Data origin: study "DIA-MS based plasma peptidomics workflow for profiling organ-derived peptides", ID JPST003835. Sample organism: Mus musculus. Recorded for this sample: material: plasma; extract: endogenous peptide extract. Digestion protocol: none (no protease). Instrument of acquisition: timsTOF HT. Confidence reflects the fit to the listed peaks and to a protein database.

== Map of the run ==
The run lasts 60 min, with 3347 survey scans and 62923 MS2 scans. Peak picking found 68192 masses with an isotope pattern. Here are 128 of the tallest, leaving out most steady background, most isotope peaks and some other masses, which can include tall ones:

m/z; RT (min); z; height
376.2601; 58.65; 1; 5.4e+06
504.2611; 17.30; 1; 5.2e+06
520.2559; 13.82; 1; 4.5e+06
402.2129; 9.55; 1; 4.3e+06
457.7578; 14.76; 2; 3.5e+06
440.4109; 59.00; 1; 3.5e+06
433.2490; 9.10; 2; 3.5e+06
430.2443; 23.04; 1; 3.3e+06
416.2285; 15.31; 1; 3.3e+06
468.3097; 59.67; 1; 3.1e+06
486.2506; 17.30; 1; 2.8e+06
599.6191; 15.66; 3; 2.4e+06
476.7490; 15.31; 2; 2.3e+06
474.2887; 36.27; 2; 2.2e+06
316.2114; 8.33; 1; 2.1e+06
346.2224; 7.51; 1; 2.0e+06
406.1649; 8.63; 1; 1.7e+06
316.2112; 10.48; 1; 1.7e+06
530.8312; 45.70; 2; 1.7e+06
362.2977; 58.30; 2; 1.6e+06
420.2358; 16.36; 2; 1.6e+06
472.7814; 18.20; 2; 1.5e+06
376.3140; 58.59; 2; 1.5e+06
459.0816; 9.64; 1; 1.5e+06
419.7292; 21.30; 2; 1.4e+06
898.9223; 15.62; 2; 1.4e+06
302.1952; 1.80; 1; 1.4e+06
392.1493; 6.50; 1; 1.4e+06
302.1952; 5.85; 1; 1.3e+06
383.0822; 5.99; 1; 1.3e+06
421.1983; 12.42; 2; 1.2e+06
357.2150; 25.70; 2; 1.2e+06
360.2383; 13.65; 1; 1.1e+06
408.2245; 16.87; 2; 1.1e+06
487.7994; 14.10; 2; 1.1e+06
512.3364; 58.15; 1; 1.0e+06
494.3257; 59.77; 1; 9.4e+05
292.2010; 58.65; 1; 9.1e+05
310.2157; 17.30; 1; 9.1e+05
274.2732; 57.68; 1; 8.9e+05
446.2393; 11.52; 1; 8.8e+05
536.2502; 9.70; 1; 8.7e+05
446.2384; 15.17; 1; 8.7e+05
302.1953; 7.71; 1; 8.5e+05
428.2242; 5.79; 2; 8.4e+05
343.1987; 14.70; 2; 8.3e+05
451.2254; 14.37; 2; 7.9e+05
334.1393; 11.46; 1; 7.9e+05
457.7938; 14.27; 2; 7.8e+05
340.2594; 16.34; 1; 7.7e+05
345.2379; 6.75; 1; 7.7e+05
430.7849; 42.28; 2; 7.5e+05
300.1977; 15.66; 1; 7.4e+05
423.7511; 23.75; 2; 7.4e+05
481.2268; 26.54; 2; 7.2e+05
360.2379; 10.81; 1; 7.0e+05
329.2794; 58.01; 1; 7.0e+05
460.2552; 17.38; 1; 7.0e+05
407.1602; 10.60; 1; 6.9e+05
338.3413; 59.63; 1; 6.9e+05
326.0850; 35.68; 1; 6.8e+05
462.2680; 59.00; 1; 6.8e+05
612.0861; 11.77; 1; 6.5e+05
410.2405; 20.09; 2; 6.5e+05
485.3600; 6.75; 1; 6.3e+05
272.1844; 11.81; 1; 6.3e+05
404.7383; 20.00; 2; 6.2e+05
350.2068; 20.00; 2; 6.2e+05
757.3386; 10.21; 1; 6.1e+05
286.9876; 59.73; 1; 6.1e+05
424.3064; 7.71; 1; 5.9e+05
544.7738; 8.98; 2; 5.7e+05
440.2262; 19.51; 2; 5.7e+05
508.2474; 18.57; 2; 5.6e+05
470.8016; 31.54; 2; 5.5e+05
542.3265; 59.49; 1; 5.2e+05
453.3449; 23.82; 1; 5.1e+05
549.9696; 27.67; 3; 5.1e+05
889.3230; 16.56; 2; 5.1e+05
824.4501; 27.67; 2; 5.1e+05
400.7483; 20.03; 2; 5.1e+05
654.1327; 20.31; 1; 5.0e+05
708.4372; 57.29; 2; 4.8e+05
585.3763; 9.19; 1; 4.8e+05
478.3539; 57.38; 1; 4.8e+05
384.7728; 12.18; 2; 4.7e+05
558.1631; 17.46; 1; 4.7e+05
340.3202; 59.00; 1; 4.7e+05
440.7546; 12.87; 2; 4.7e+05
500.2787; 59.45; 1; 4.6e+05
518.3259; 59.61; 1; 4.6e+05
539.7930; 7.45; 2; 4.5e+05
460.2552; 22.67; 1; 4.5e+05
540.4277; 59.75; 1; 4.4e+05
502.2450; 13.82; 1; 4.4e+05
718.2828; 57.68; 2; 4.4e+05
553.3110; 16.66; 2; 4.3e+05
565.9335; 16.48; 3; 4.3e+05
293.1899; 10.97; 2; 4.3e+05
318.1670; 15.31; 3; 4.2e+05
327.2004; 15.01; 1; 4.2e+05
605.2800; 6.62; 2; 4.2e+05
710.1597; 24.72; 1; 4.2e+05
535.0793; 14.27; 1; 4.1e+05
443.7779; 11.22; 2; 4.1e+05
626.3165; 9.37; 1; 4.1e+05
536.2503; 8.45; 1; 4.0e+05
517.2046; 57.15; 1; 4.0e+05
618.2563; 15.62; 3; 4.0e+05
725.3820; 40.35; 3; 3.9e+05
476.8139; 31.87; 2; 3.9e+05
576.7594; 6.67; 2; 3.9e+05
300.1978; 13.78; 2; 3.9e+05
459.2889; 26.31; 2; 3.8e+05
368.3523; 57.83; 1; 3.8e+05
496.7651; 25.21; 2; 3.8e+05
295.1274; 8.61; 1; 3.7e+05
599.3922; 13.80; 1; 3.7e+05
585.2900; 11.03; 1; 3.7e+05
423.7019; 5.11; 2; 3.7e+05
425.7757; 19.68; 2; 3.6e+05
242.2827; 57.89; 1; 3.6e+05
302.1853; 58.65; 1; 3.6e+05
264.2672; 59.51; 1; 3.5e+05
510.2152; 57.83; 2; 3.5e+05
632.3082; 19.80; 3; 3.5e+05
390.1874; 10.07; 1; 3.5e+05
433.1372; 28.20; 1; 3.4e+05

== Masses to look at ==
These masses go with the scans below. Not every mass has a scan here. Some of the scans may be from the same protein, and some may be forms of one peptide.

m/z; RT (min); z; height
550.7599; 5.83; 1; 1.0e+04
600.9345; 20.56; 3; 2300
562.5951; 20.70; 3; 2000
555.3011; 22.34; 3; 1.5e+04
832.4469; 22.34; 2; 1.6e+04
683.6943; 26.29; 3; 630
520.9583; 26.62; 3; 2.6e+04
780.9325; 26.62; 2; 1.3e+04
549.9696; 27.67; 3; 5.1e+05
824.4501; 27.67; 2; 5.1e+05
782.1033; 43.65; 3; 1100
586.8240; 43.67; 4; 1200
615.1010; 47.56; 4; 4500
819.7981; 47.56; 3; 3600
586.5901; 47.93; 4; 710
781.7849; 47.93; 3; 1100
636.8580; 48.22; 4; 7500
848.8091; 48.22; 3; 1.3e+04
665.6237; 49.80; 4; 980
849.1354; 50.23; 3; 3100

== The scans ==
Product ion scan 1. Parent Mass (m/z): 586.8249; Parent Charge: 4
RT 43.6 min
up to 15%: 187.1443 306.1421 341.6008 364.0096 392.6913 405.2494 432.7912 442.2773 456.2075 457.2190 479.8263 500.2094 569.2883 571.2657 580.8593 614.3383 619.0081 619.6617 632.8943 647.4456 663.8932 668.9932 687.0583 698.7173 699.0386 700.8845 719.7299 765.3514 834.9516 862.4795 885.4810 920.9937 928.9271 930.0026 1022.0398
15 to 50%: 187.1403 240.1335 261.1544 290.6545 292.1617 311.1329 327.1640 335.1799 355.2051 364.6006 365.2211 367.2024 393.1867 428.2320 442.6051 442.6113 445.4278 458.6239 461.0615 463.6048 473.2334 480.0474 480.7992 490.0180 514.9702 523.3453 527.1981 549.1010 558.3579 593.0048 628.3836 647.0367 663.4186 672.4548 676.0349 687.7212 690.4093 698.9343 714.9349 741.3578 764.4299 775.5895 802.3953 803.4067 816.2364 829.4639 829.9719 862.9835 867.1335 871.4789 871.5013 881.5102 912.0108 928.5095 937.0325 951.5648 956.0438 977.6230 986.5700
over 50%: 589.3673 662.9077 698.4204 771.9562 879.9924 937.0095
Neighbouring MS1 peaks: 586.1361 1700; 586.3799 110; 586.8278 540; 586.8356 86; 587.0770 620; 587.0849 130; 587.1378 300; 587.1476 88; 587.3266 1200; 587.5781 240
Ranking:
1. TLASVNTDFAFSLYKKLALKN | 90%
Protein: Serine protease inhibitor A3K (Serpina3k, P07759)
Peaks accounted for:
ion	m/z
y2 +KN	261.1544
y5 +LAL	558.3579
y8 +YKK	977.6230
y10²⁺ +SL	589.3673
y11²⁺ +F	662.9077
y11³⁺	442.2773
y12²⁺ +A	698.4204
y13²⁺ +F	771.9562
y13³⁺	514.9702
y14²⁺ +D	829.4639
y15²⁺ +T	879.9924
y16²⁺ +N	937.0095
y18³⁺ +SV	687.0583
b8	802.3953
y8-NH3²⁺	480.7992
y10-NH3²⁺	580.8593
y15-NH3²⁺	871.4789
y16-NH3²⁺	928.5095
b6-NH3	569.2883
a2	187.1443
int AFS	306.1421
int LYK	405.2494
y11³⁺ iso1	442.6113

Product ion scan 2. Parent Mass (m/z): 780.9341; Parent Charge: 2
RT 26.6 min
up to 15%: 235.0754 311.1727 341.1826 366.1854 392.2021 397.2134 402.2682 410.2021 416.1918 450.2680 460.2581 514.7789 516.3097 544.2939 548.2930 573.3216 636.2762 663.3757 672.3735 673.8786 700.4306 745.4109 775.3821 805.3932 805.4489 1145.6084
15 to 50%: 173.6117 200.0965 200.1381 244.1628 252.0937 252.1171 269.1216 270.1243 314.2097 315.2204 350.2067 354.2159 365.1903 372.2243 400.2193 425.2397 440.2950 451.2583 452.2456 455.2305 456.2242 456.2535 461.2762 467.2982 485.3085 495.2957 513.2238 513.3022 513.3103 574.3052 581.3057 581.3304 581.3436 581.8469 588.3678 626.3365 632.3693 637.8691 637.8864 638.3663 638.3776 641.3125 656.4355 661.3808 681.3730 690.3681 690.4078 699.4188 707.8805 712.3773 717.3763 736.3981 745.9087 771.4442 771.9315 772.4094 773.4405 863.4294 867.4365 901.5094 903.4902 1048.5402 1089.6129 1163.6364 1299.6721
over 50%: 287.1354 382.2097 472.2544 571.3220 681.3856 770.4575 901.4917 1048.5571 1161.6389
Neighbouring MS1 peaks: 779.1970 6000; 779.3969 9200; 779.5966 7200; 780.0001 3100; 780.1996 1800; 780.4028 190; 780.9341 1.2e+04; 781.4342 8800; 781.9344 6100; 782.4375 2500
Ranking:
1. AQSILFMAKVNNPK | 99%
Protein: Serine protease inhibitor A3K (Serpina3k, P07759)
Peaks accounted for:
ion	m/z
y2 +PK	244.1628
y4 +NN	472.2544
y5 +V	571.3220
y6 +K	699.4188
y7 +A	770.4575
y8 +M	901.4917
y8²⁺	451.2583
y9 +F	1048.5571
y10 +L	1161.6389
y10²⁺	581.3304
y11²⁺ +I	637.8691
y12²⁺ +S	681.3856
y13²⁺ +Q	745.4109
b3 +AQS	287.1354
b4 +I	400.2193
b5 +L	513.3022
b10	1089.6129
b13²⁺ +NNP	707.8805
y3-NH3	341.1826
y4-NH3	455.2305
y12-H2O²⁺	672.3735
y13-H2O²⁺	736.3981
b3-H2O	269.1216
b4-H2O	382.2097
b5-H2O	495.2957
b12-H2O	1299.6721
a4	372.2243
a5	485.3085
prec-H2O²⁺	771.9315
prec-NH3²⁺	772.4094
int AK	200.1381
int SIL	314.2097
int LFM	392.2021
int KVNN	456.2535
int SILF	461.2762
y11²⁺ iso1	638.3663
y13²⁺ iso1	745.9087

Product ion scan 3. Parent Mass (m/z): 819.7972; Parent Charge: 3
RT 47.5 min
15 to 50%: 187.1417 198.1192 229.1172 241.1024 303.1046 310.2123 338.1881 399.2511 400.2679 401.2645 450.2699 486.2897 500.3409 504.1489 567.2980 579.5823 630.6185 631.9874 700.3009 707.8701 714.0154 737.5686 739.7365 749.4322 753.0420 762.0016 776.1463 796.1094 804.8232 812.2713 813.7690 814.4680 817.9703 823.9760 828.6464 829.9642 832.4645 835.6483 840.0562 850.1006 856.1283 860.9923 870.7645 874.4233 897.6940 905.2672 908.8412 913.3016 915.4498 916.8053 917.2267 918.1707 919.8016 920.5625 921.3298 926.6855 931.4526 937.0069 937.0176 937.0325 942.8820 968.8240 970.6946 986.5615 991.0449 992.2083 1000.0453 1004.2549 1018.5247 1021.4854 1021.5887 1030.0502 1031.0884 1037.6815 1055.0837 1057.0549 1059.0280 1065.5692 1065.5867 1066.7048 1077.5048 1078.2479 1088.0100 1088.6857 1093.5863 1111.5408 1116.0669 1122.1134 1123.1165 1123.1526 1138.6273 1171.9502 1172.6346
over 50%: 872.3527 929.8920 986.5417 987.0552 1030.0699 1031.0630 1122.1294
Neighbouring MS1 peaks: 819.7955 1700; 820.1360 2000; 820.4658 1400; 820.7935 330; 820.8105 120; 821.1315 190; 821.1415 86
Ranking:
1. LTLASVNTDFAFSLYKKLALKN | 90%
Protein: Serine protease inhibitor A3K (Serpina3k, P07759)
Peaks accounted for:
ion	m/z
y16²⁺	937.0176
y17²⁺ +V	986.5417
y18²⁺ +S	1030.0699
y19²⁺ +A	1065.5867
y20²⁺ +L	1122.1294
b5	486.2897
b3-H2O	310.2123
a2	187.1417

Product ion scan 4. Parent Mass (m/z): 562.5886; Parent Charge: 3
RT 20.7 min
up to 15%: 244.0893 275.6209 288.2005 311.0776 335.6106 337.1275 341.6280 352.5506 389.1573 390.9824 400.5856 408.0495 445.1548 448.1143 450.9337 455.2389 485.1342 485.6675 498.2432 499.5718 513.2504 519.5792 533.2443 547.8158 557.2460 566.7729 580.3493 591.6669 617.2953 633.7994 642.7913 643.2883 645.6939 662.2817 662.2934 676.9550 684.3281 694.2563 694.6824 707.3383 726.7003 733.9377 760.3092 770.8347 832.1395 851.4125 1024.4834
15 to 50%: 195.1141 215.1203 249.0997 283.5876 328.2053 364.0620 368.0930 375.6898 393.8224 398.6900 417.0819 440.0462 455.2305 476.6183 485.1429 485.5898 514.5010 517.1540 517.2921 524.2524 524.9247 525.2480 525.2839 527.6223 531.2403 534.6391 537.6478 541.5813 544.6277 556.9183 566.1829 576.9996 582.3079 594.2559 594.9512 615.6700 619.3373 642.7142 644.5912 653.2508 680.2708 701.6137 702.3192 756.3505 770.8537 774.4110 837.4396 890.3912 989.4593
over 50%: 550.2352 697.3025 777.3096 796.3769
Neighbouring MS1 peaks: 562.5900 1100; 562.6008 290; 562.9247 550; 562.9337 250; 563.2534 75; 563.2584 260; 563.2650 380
Ranking:
1. DGTKEMDIVFHEHQ | 99%
Protein: Serine protease inhibitor A3K (Serpina3k, P07759)
Peaks accounted for:
ion	m/z
y4	550.2352
y4²⁺	275.6209
y5 +F	697.3025
y6 +V	796.3769
y6²⁺	398.6900
y7²⁺ +I	455.2305
y8 +D	1024.4834
y10²⁺ +EM	642.7913
b5	531.2403
b6 +M	662.2817
b7 +D	777.3096
b7²⁺	389.1573
b8 +I	890.3912
b9 +V	989.4593
y5-NH3	680.2708
prec-NH3³⁺	556.9183
y10²⁺ iso1	643.2883

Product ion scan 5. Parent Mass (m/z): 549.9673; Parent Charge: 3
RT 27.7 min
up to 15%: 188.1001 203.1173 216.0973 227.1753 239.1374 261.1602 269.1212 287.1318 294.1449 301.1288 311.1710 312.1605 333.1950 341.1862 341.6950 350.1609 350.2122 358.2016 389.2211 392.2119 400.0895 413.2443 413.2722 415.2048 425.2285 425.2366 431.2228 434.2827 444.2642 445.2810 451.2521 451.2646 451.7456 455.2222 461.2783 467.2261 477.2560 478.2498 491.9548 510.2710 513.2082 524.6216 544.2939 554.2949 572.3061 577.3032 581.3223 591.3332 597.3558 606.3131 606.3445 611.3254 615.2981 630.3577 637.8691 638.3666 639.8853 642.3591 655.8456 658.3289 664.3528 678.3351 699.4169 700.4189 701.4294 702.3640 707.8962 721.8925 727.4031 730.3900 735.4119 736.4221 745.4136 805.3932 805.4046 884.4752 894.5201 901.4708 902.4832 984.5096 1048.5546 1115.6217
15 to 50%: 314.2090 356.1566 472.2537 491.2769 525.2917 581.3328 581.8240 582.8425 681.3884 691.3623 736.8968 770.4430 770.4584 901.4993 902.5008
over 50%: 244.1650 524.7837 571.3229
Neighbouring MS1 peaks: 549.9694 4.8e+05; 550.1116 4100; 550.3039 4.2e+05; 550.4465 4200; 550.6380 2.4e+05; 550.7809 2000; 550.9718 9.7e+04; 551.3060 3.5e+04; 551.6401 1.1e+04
Compared with scan 2, the neutral mass is about 87.03 Da heavier. The peaks in common include that scan's y7, y8, y8²⁺, y9, y10²⁺, y11²⁺, y12²⁺ and y13²⁺.
Ranking:
1. SAQSILFMAKVNNPK | 99%
Protein: Serine protease inhibitor A3K (Serpina3k, P07759)
Peaks accounted for:
ion	m/z
y2 +PK	244.1650
y3 +N	358.2016
y4 +N	472.2537
y5 +V	571.3229
y6 +K	699.4169
y6²⁺	350.2122
y7 +A	770.4584
y8 +M	901.4993
y8²⁺	451.2521
y9 +F	1048.5546
y9²⁺	524.7837
y10²⁺ +L	581.3223
y11²⁺ +I	637.8691
y12²⁺ +S	681.3884
y13²⁺ +Q	745.4136
b3 +SAQ	287.1318
y3-NH3	341.1862
y4-NH3	455.2222
y5-NH3	554.2949
y6-NH3²⁺	341.6950
y8-NH3	884.4752
y13-H2O²⁺	736.4221
y13-NH3²⁺	736.8968
b3-H2O	269.1212
b4-H2O	356.1566
b7-NH3	730.3900
prec-NH3³⁺	544.2939
int QS	216.0973
int IL	227.1753
int LF	261.1602
int SIL	314.2090
int SILF	461.2783
int FMAK	478.2498
y11²⁺ iso1	638.3666

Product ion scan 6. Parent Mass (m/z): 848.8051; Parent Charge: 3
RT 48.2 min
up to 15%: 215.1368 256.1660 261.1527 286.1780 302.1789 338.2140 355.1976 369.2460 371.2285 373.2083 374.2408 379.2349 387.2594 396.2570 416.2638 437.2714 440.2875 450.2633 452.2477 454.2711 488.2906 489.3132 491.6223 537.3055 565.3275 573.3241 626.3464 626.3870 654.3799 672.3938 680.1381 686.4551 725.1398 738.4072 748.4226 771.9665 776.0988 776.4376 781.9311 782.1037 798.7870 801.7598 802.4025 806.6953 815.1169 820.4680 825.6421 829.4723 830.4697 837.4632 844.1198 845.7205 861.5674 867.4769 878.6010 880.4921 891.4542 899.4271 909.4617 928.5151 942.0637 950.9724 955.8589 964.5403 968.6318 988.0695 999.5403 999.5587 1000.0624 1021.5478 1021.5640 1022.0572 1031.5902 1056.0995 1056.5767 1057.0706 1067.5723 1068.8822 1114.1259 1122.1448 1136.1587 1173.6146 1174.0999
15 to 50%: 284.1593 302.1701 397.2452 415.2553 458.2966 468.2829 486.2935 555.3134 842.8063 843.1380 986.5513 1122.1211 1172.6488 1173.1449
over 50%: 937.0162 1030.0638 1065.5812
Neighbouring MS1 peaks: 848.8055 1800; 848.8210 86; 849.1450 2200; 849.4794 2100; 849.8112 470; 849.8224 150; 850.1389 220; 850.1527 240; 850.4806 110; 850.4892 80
Relative to scan 3, the neutral mass is about 87.02 Da heavier. Shared peaks include that scan's y16²⁺, y17²⁺, y18²⁺, y19²⁺ and y20²⁺. Moved by the same mass: that scan's b5 to 573.3241 (b6 here).
Ranking:
1. SLTLASVNTDFAFSLYKKLALKN | 99%
Protein: Serine protease inhibitor A3K (Serpina3k, P07759)
Peaks accounted for:
ion	m/z
y2 +KN	261.1527
y3 +L	374.2408
y6 +KLA	686.4551
y8²⁺ +YK	489.3132
y13²⁺	771.9665
y14²⁺ +D	829.4723
y16²⁺ +NT	937.0162
y17²⁺ +V	986.5513
y18²⁺ +S	1030.0638
y19²⁺ +A	1065.5812
y20²⁺ +L	1122.1211
y20³⁺	748.4226
y21²⁺ +T	1172.6488
y21³⁺	782.1037
b3 +SLT	302.1701
b4 +L	415.2553
b5 +A	486.2935
b6 +S	573.3241
b7 +V	672.3938
y14-H2O²⁺	820.4680
y16-NH3²⁺	928.5151
y18-NH3²⁺	1021.5478
y19-H2O²⁺	1056.5767
y19-NH3²⁺	1057.0706
b3-H2O	284.1593
b4-H2O	397.2452
b5-H2O	468.2829
b6-H2O	555.3134
b7-H2O	654.3799
a4	387.2594
a5	458.2966
prec-H2O³⁺	842.8063
prec-NH3³⁺	843.1380
int LT	215.1368
int TLA	286.1780
int LASV	371.2285
int TLAS	373.2083
y21²⁺ iso1	1173.1449

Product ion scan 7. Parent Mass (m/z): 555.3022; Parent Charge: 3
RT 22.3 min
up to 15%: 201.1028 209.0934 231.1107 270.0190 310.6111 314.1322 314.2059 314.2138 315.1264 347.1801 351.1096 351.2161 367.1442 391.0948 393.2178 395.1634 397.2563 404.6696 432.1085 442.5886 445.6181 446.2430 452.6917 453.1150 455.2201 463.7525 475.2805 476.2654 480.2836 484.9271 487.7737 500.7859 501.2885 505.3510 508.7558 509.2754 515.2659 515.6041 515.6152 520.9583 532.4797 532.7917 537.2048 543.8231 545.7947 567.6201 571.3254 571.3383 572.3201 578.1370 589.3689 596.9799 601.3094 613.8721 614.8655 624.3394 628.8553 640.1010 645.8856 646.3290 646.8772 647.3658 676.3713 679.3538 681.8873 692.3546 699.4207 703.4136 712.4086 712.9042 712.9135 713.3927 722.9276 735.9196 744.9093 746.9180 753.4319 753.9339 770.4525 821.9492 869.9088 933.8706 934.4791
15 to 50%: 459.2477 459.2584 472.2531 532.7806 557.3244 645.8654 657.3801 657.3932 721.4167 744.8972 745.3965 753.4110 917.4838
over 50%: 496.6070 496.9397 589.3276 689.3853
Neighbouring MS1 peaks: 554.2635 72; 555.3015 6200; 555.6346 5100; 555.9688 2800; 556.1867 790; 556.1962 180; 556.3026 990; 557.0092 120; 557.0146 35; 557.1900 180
Compared with scan 5, the neutral mass is about 16.00 Da heavier. The peaks in common include scan 5's y4, y5, y6 and y7. Moved by the same mass, divided by the ion's charge: that scan's y8 to 917.4838, y8²⁺ to 459.2477, y9²⁺ to 532.7806, y10²⁺ to 589.3276, y11²⁺ to 645.8654.
Ranking:
1. SAQSILFM[Oxidation]AKVNNPK | 99%
Protein: Serine protease inhibitor A3K (Serpina3k, P07759)
Peaks accounted for:
ion	m/z
y4	472.2531
y5 +V	571.3254
y6 +K	699.4207
y7 +A	770.4525
y8 +M[Oxidation]	917.4838
y8²⁺	459.2477
y9²⁺ +F	532.7806
y10²⁺ +L	589.3276
y11²⁺ +I	645.8654
y12²⁺ +S	689.3853
y13²⁺ +Q	753.4110
y4-NH3	455.2201
y7-NH3	753.4319
y9-CH4SO²⁺	500.7859
y10-CH4SO²⁺	557.3244
y12-CH4SO²⁺	657.3801
y13-CH4SO²⁺	721.4167
y13-NH3²⁺	744.8972
int SIL	314.2059
int M[Oxidation]AKV	446.2430
y13-NH3²⁺ iso1	745.3965

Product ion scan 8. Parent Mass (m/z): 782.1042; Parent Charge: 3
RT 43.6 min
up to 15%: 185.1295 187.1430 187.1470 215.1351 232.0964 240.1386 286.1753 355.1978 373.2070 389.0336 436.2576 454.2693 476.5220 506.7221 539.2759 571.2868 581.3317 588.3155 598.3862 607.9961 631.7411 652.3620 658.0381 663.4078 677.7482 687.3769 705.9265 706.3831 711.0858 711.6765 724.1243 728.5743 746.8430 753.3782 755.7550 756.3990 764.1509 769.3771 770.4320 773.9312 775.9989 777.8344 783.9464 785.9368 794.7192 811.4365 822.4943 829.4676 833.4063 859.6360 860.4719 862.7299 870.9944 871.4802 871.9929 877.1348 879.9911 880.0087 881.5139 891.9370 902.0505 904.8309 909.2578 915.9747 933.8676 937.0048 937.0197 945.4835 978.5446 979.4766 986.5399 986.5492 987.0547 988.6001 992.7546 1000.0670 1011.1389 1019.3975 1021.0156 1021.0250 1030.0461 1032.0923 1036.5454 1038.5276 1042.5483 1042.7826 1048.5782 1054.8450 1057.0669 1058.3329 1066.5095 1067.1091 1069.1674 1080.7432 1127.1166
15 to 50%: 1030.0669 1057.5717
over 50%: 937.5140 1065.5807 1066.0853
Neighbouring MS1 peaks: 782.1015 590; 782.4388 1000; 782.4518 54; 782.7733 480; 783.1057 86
Same neutral mass as scan 1, in a different charge state and at about the same time. Shared peaks include that scan's y14²⁺, y15²⁺ and y16²⁺.
Ranking:
1. TLASVNTDFAFSLYKKLALKN | 90%
Protein: Serine protease inhibitor A3K (Serpina3k, P07759)
Peaks accounted for:
ion	m/z
y14²⁺	829.4676
y15²⁺ +T	879.9911
y16²⁺ +N	937.0197
y17²⁺ +V	986.5492
y18²⁺ +S	1030.0669
y19²⁺ +A	1065.5807
b2 +TL	215.1351
b3 +A	286.1753
b4 +S	373.2070
y15-H2O²⁺	870.9944
y15-NH3²⁺	871.4802
y19-NH3²⁺	1057.0669
b4-H2O	355.1978
b5-H2O	454.2693
a2	187.1430
y19-NH3²⁺ iso1	1057.5717
y19²⁺ iso1	1066.0853

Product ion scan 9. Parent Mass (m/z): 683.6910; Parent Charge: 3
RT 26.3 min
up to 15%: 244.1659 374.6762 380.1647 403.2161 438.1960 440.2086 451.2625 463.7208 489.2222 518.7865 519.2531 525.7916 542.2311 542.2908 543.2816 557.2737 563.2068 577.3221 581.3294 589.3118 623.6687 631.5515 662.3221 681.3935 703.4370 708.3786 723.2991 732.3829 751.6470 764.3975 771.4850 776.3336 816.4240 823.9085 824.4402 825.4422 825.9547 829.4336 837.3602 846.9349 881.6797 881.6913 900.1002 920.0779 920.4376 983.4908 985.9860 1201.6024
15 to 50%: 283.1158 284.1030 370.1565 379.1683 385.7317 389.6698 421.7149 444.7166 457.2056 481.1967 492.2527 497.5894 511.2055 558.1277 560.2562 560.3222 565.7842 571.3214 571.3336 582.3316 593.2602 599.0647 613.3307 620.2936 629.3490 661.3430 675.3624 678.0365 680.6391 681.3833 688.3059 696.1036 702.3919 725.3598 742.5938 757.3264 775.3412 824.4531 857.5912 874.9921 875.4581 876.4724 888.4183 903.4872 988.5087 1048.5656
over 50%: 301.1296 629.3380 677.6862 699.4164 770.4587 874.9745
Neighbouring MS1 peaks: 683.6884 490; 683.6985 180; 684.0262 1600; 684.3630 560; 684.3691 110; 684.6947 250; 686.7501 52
Compared with scan 5, this peptide measures about 401.17 Da heavier. The peaks in common include scan 5's y2, y5, y6, y7, y9, y10²⁺ and y12²⁺. Shifted by that mass: scan 5's b3 to 688.3059 (b6 here).
Ranking:
1. YHTSAQSILFMAKVNNPK | 99%
Protein: Serine protease inhibitor A3K (Serpina3k, P07759)
Peaks accounted for:
ion	m/z
y2 +PK	244.1659
y5 +VNN	571.3214
y6 +K	699.4164
y7 +A	770.4587
y7²⁺	385.7317
y9 +FM	1048.5656
y10²⁺ +L	581.3294
y12²⁺ +SI	681.3833
y15²⁺ +SAQ	824.4531
y16²⁺ +T	874.9745
y17³⁺ +H	629.3380
b2 +YH	301.1296
b5 +TSA	560.2562
b6 +Q	688.3059
b7 +S	775.3412
b8 +I	888.4183
b8²⁺	444.7166
y11-NH3²⁺	629.3490
b2-H2O	283.1158
b5-H2O	542.2311
b7-H2O	757.3264
b7-H2O²⁺	379.1683
b9-H2O	983.4908
b9-H2O²⁺	492.2527
b10-H2O²⁺	565.7842
prec-H2O³⁺	677.6862

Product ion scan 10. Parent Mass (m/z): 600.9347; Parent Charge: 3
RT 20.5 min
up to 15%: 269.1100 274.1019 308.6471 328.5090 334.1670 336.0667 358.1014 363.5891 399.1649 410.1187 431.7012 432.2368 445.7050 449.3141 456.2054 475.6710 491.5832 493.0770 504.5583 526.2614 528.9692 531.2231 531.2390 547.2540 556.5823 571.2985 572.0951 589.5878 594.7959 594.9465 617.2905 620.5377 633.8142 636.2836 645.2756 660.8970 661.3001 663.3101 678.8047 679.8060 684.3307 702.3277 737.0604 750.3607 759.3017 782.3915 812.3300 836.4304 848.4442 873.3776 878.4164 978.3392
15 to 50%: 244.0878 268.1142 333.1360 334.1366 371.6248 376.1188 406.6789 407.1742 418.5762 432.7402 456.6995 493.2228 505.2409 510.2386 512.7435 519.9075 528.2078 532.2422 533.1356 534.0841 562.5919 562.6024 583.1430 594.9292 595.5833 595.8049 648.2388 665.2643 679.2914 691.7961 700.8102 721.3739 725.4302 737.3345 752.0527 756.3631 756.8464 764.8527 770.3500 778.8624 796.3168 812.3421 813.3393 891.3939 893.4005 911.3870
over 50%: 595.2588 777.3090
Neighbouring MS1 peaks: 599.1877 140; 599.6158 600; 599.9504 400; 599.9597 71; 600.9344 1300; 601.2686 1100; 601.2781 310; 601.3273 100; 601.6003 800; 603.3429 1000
Relative to scan 4, this peptide measures about 115.04 Da heavier. Shared peaks include that scan's b5 and b7. Shifted by that mass, divided by the ion's charge: that scan's y4 to 665.2643 (y5 here), y4²⁺ to 333.1360 (y5²⁺ here), y5 to 812.3300 (y6 here), y6²⁺ to 456.2054 (y7²⁺ here), y7²⁺ to 512.7435 (y8²⁺ here).
Ranking:
1. DGTKEMDIVFHEHQD | 99%
Protein: Serine protease inhibitor A3K (Serpina3k, P07759)
Peaks accounted for:
ion	m/z
y3 +HQD	399.1649
y4 +E	528.2078
y5 +H	665.2643
y5²⁺	333.1360
y6 +F	812.3300
y7 +V	911.3870
y7²⁺	456.2054
y8²⁺ +I	512.7435
y14³⁺	562.5919
b3 +DGT	274.1019
b5 +KE	531.2390
b7 +MD	777.3090
b8²⁺ +I	445.7050
b13²⁺	770.3500
y5-NH3	648.2388
y7-H2O	893.4005
y11-NH3²⁺	691.7961
b7-H2O	759.3017
b8-NH3	873.3776
prec-H2O³⁺	594.9292
prec-NH3³⁺	595.2588
int EMD	376.1188

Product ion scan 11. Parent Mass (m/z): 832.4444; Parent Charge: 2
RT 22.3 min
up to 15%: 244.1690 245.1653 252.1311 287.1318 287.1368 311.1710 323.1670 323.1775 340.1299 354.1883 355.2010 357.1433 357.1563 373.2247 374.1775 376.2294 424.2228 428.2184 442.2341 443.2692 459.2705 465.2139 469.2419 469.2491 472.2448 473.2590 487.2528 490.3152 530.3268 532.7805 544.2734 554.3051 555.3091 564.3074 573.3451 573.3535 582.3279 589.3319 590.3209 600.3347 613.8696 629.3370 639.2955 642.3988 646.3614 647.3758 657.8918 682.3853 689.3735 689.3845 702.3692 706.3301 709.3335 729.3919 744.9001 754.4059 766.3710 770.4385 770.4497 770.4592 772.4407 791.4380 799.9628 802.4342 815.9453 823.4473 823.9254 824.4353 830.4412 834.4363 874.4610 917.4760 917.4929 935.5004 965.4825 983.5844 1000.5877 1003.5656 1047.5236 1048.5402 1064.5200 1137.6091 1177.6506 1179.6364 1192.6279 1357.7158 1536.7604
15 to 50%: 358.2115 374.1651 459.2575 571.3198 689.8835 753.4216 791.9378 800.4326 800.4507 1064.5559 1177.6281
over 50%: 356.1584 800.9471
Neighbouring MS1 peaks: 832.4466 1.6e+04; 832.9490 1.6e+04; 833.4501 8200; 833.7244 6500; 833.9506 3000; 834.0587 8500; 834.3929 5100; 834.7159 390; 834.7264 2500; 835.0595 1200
Same neutral mass as scan 7, at another charge and at about the same time. Recurring here: scan 7's y4, y5, y7, y8, y9²⁺, y10²⁺, y12²⁺ and y13²⁺.
Ranking:
1. SAQSILFM[Oxidation]AKVNNPK | 99%
Protein: Serine protease inhibitor A3K (Serpina3k, P07759)
Peaks accounted for:
ion	m/z
y2 +PK	244.1690
y3 +N	358.2115
y4 +N	472.2448
y5 +V	571.3198
y7 +AK	770.4497
y8 +M[Oxidation]	917.4929
y9 +F	1064.5559
y9²⁺	532.7805
y10 +L	1177.6506
y10²⁺	589.3319
y12²⁺ +SI	689.3845
y13²⁺ +Q	753.4216
b3 +SAQ	287.1368
b4 +S	374.1651
b5 +I	487.2528
b6 +L	600.3347
b9 +FM[Oxidation]A	965.4825
b11 +KV	1192.6279
y6-NH3	682.3853
y9-NH3	1047.5236
y13-NH3²⁺	744.9001
b4-H2O	356.1584
b4-NH3	357.1433
b5-H2O	469.2419
b6-H2O	582.3279
b7-H2O	729.3919
b8-CH4SO	830.4412
a5	459.2575
prec-CH4SO²⁺	800.4507
prec-H2O²⁺	823.4473
prec-NH3²⁺	823.9254
y12²⁺ iso1	689.8835

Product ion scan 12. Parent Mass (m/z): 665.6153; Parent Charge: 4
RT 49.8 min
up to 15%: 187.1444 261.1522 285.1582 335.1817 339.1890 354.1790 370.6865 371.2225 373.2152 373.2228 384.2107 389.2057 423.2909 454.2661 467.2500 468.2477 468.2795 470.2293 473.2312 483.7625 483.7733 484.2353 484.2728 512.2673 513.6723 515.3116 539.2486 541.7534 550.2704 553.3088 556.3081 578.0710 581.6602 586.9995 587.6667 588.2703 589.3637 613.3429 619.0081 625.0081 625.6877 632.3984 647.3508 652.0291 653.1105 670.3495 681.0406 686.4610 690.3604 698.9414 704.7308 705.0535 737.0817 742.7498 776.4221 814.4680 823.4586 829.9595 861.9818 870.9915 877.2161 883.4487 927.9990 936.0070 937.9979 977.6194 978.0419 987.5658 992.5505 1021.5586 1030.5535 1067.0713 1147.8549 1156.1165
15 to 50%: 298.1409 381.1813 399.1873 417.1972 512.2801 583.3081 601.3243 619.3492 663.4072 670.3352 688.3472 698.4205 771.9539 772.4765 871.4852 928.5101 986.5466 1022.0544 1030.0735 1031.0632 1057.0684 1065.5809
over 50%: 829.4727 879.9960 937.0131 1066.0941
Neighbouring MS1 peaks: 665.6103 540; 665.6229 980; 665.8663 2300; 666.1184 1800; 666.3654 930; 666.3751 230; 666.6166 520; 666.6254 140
Compared with scan 6, this peptide measures about 115.04 Da heavier. Shared peaks include scan 6's y2, y6, y13²⁺, y14²⁺, y16²⁺, y17²⁺, y18²⁺ and y19²⁺. Moved by the same mass: that scan's b5 to 601.3243 (b6 here), b6 to 688.3472 (b7 here).
Ranking:
1. DSLTLASVNTDFAFSLYKKLALKN | 99%
Protein: Serine protease inhibitor A3K (Serpina3k, P07759)
Peaks accounted for:
ion	m/z
y2 +KN	261.1522
y6	686.4610
y8 +YK	977.6194
y10²⁺ +SL	589.3637
y12²⁺ +AF	698.4205
y13²⁺ +F	771.9539
y14²⁺ +D	829.4727
y14³⁺	553.3088
y15²⁺ +T	879.9960
y15³⁺	586.9995
y16²⁺ +N	937.0131
y16³⁺	625.0081
y17²⁺ +V	986.5466
y18²⁺ +S	1030.0735
y19²⁺ +A	1065.5809
b4	417.1972
b6 +LA	601.3243
b7 +S	688.3472
y15-H2O²⁺	870.9915
y15-NH3²⁺	871.4852
y16-H2O²⁺	927.9990
y16-NH3²⁺	928.5101
y17-NH3²⁺	978.0419
y18-NH3²⁺	1021.5586
y19-NH3²⁺	1057.0684
b3-H2O	298.1409
b4-H2O	399.1873
b5-H2O	512.2673
b6-H2O	583.3081
b7-H2O	670.3352
b9-H2O	883.4487
a4	389.2057

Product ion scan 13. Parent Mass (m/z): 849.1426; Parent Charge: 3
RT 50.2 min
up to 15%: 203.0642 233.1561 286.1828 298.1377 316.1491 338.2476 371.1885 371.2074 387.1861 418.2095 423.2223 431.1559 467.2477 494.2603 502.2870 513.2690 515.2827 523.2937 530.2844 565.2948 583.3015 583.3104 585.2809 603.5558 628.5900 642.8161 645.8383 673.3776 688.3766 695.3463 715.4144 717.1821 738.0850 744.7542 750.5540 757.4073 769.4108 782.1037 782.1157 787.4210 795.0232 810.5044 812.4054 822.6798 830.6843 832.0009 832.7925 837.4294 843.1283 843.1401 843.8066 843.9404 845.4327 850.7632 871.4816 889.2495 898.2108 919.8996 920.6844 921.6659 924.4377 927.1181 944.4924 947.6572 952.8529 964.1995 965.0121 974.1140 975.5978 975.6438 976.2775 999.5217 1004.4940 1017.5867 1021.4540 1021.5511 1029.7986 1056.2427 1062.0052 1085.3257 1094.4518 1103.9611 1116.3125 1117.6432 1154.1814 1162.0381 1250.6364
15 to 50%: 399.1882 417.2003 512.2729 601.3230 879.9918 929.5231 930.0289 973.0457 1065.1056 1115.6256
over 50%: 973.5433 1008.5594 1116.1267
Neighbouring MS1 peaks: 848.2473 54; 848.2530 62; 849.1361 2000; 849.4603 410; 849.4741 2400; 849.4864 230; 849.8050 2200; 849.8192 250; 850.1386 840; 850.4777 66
Against scan 12, this peptide measures about 114.03 Da lighter. The peaks in common include that scan's b4 and b6. Moved by the same mass, divided by the ion's charge: scan 12's y16²⁺ to 879.9918 (y15²⁺ here), y17²⁺ to 929.5231 (y16²⁺ here), y18²⁺ to 973.0457 (y17²⁺ here), y19²⁺ to 1008.5594 (y18²⁺ here).
Ranking:
1. DSLTLASVNTDFAFSLYKKLALK | 90%
Protein: Serine protease inhibitor A3K (Serpina3k, P07759)
Peaks accounted for:
ion	m/z
y15²⁺	879.9918
y16²⁺ +V	929.5231
y17²⁺ +S	973.0457
y18²⁺ +A	1008.5594
y19²⁺ +L	1065.1056
y20²⁺ +T	1115.6256
b2 +DS	203.0642
b3 +L	316.1491
b4 +T	417.2003
b5 +L	530.2844
b6 +A	601.3230
b8 +SV	787.4210
y15-NH3²⁺	871.4816
b3-H2O	298.1377
b4-H2O	399.1882
b5-H2O	512.2729
b6-H2O	583.3104
b8-H2O	769.4108
a5	502.2870
prec-H2O³⁺	843.1283
y16²⁺ iso1	930.0289
y17²⁺ iso1	973.5433
y20²⁺ iso1	1116.1267

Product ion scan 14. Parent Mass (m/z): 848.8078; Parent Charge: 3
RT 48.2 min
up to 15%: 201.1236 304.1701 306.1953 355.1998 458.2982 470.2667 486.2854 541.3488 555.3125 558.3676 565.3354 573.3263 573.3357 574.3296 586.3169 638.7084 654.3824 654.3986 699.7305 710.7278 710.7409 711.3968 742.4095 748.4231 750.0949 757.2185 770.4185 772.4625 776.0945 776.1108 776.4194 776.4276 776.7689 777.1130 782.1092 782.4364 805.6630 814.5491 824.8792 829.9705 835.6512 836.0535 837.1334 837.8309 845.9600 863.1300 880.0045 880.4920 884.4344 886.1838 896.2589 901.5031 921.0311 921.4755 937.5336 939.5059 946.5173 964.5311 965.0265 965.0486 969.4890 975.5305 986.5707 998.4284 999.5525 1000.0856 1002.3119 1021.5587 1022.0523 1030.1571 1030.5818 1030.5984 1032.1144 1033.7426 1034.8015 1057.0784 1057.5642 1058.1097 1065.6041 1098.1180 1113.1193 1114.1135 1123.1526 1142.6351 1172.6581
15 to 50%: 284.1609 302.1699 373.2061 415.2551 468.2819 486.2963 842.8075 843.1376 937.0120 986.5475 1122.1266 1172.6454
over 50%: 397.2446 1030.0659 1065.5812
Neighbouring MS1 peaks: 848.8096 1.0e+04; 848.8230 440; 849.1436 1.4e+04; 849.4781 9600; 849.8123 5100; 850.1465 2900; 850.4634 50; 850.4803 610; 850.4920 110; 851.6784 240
The same precursor as scan 6 and at about the same time. Shared peaks include scan 6's b6, y16²⁺, y17²⁺, y18²⁺, y19²⁺, y20²⁺, y20³⁺ and y21²⁺.
Ranking:
1. SLTLASVNTDFAFSLYKKLALKN | 90%
Protein: Serine protease inhibitor A3K (Serpina3k, P07759)
Peaks accounted for:
ion	m/z
y5	558.3676
y7 +KK	814.5491
y15²⁺	880.0045
y16²⁺ +N	937.0120
y17²⁺ +V	986.5475
y18²⁺ +S	1030.0659
y19²⁺ +A	1065.5812
y20²⁺ +L	1122.1266
y20³⁺	748.4231
y21²⁺ +T	1172.6454
b2 +SL	201.1236
b3 +T	302.1699
b4 +L	415.2551
b5 +A	486.2963
b6 +S	573.3263
b21²⁺	1142.6351
y18-NH3²⁺	1021.5587
y19-NH3²⁺	1057.0784
y20-H2O²⁺	1113.1193
b3-H2O	284.1609
b4-H2O	397.2446
b5-H2O	468.2819
b6-H2O	555.3125
b7-H2O	654.3824
b17-NH3²⁺	921.4755
a5	458.2982
prec-H2O³⁺	842.8075
prec-NH3³⁺	843.1376
int TLAS	373.2061
y18-NH3²⁺ iso1	1022.0523

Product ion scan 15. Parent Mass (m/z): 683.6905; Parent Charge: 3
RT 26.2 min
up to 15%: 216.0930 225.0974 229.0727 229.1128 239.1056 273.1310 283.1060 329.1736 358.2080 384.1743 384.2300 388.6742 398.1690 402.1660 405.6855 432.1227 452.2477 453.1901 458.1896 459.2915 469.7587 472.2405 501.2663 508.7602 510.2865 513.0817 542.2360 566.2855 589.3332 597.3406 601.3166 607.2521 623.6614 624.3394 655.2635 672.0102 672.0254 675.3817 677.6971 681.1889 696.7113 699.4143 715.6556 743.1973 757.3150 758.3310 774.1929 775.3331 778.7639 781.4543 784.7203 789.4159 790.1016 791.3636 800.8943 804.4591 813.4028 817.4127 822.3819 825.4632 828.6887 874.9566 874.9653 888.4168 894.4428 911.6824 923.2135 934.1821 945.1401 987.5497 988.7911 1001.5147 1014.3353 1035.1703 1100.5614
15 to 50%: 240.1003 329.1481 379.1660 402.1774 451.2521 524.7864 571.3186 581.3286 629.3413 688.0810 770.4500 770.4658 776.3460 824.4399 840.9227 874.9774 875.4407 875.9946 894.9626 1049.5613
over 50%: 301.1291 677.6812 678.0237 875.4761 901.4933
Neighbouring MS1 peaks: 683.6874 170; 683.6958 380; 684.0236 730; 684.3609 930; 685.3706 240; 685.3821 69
Same precursor as scan 9 and at about the same time. The peaks in common include that scan's b8, y5, y6, y7, y10²⁺, y15²⁺, y16²⁺ and y17³⁺.
Ranking:
1. YHTSAQSILFMAKVNNPK | 99%
Protein: Serine protease inhibitor A3K (Serpina3k, P07759)
Peaks accounted for:
ion	m/z
y3 +NPK	358.2080
y5 +VN	571.3186
y6 +K	699.4143
y7 +A	770.4500
y8 +M	901.4933
y8²⁺	451.2521
y9²⁺ +F	524.7864
y10²⁺ +L	581.3286
y15²⁺	824.4399
y16²⁺ +T	874.9774
y17³⁺ +H	629.3413
b2 +YH	301.1291
b3 +T	402.1774
b7	775.3331
b8 +I	888.4168
b9 +L	1001.5147
b14²⁺	789.4159
b3-H2O	384.1743
b5-H2O	542.2360
b7-H2O	757.3150
b7-H2O²⁺	379.1660
b10-NH3²⁺	566.2855
b16-H2O²⁺	894.4428
a2	273.1310
prec-H2O³⁺	677.6812
prec-NH3³⁺	678.0237

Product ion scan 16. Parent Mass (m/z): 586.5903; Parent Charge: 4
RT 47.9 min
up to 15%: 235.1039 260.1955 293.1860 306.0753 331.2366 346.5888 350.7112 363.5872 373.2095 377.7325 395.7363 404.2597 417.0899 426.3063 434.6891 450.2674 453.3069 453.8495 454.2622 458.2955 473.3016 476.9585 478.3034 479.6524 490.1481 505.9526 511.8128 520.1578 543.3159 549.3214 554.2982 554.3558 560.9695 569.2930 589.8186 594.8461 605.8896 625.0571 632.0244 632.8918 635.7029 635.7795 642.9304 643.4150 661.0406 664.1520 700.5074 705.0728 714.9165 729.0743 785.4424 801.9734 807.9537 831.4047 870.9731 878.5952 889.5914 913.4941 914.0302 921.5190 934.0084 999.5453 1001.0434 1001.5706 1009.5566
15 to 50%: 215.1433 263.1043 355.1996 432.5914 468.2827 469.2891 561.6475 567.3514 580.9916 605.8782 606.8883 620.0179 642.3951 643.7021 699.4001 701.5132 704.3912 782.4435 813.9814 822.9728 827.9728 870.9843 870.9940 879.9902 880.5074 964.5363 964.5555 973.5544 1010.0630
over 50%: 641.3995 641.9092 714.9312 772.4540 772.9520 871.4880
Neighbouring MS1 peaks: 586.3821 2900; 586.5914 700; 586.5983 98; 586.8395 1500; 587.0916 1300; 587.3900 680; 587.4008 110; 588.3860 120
Ranking:
1. LTLASVNTDFAFSLYKKLALK | 99%
Protein: Serine protease inhibitor A3K (Serpina3k, P07759)
Peaks accounted for:
ion	m/z
y2 +LK	260.1955
y3 +A	331.2366
y6 +KKL	700.5074
y10²⁺	605.8782
y10³⁺	404.2597
y11²⁺ +A	641.3995
y12²⁺ +F	714.9312
y12³⁺	476.9585
y13²⁺ +D	772.4540
y14²⁺ +T	822.9728
y15²⁺ +N	879.9902
y16³⁺ +V	620.0179
b2 +LT	215.1433
b7	699.4001
y4-H2O	426.3063
y11-NH3²⁺	632.8918
y14-H2O²⁺	813.9814
y15-H2O²⁺	870.9843
y15-NH3²⁺	871.4880
y17-NH3²⁺	964.5363
y18-H2O²⁺	999.5453
b5-H2O	468.2827
b6-H2O	567.3514
b8-H2O	782.4435
int TLAS	373.2095
y13²⁺ iso1	772.9520

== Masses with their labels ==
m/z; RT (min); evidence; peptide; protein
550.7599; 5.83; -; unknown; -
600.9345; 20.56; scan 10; DGTKEMDIVFHEHQD; Serpina3k
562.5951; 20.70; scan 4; DGTKEMDIVFHEHQ; Serpina3k
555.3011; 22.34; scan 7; SAQSILFM[Oxidation]AKVNNPK; Serpina3k
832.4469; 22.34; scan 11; SAQSILFM[Oxidation]AKVNNPK; Serpina3k
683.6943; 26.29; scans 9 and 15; YHTSAQSILFMAKVNNPK; Serpina3k
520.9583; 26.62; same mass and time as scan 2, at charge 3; AQSILFMAKVNNPK; Serpina3k
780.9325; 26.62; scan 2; AQSILFMAKVNNPK; Serpina3k
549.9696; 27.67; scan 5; SAQSILFMAKVNNPK; Serpina3k
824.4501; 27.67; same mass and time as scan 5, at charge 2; SAQSILFMAKVNNPK; Serpina3k
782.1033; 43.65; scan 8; TLASVNTDFAFSLYKKLALKN; Serpina3k
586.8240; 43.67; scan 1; TLASVNTDFAFSLYKKLALKN; Serpina3k
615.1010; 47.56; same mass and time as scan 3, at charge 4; LTLASVNTDFAFSLYKKLALKN; Serpina3k
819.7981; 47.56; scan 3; LTLASVNTDFAFSLYKKLALKN; Serpina3k
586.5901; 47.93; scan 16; LTLASVNTDFAFSLYKKLALK; Serpina3k
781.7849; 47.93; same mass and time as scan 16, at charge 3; LTLASVNTDFAFSLYKKLALK; Serpina3k
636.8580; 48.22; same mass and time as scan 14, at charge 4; SLTLASVNTDFAFSLYKKLALKN; Serpina3k
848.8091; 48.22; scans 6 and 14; SLTLASVNTDFAFSLYKKLALKN; Serpina3k
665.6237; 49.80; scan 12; DSLTLASVNTDFAFSLYKKLALKN; Serpina3k
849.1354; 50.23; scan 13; DSLTLASVNTDFAFSLYKKLALK; Serpina3k

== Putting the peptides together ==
- Scans 1, 2, 3, 4, 5, 6, 7, 8, 9, 10, 11, 12, 13, 14, 15 and 16: 11 peptides of Serine protease inhibitor A3K (Serpina3k, P07759). These scans cover residues 24-38, 44-67 and 401-418 of its 418 residues.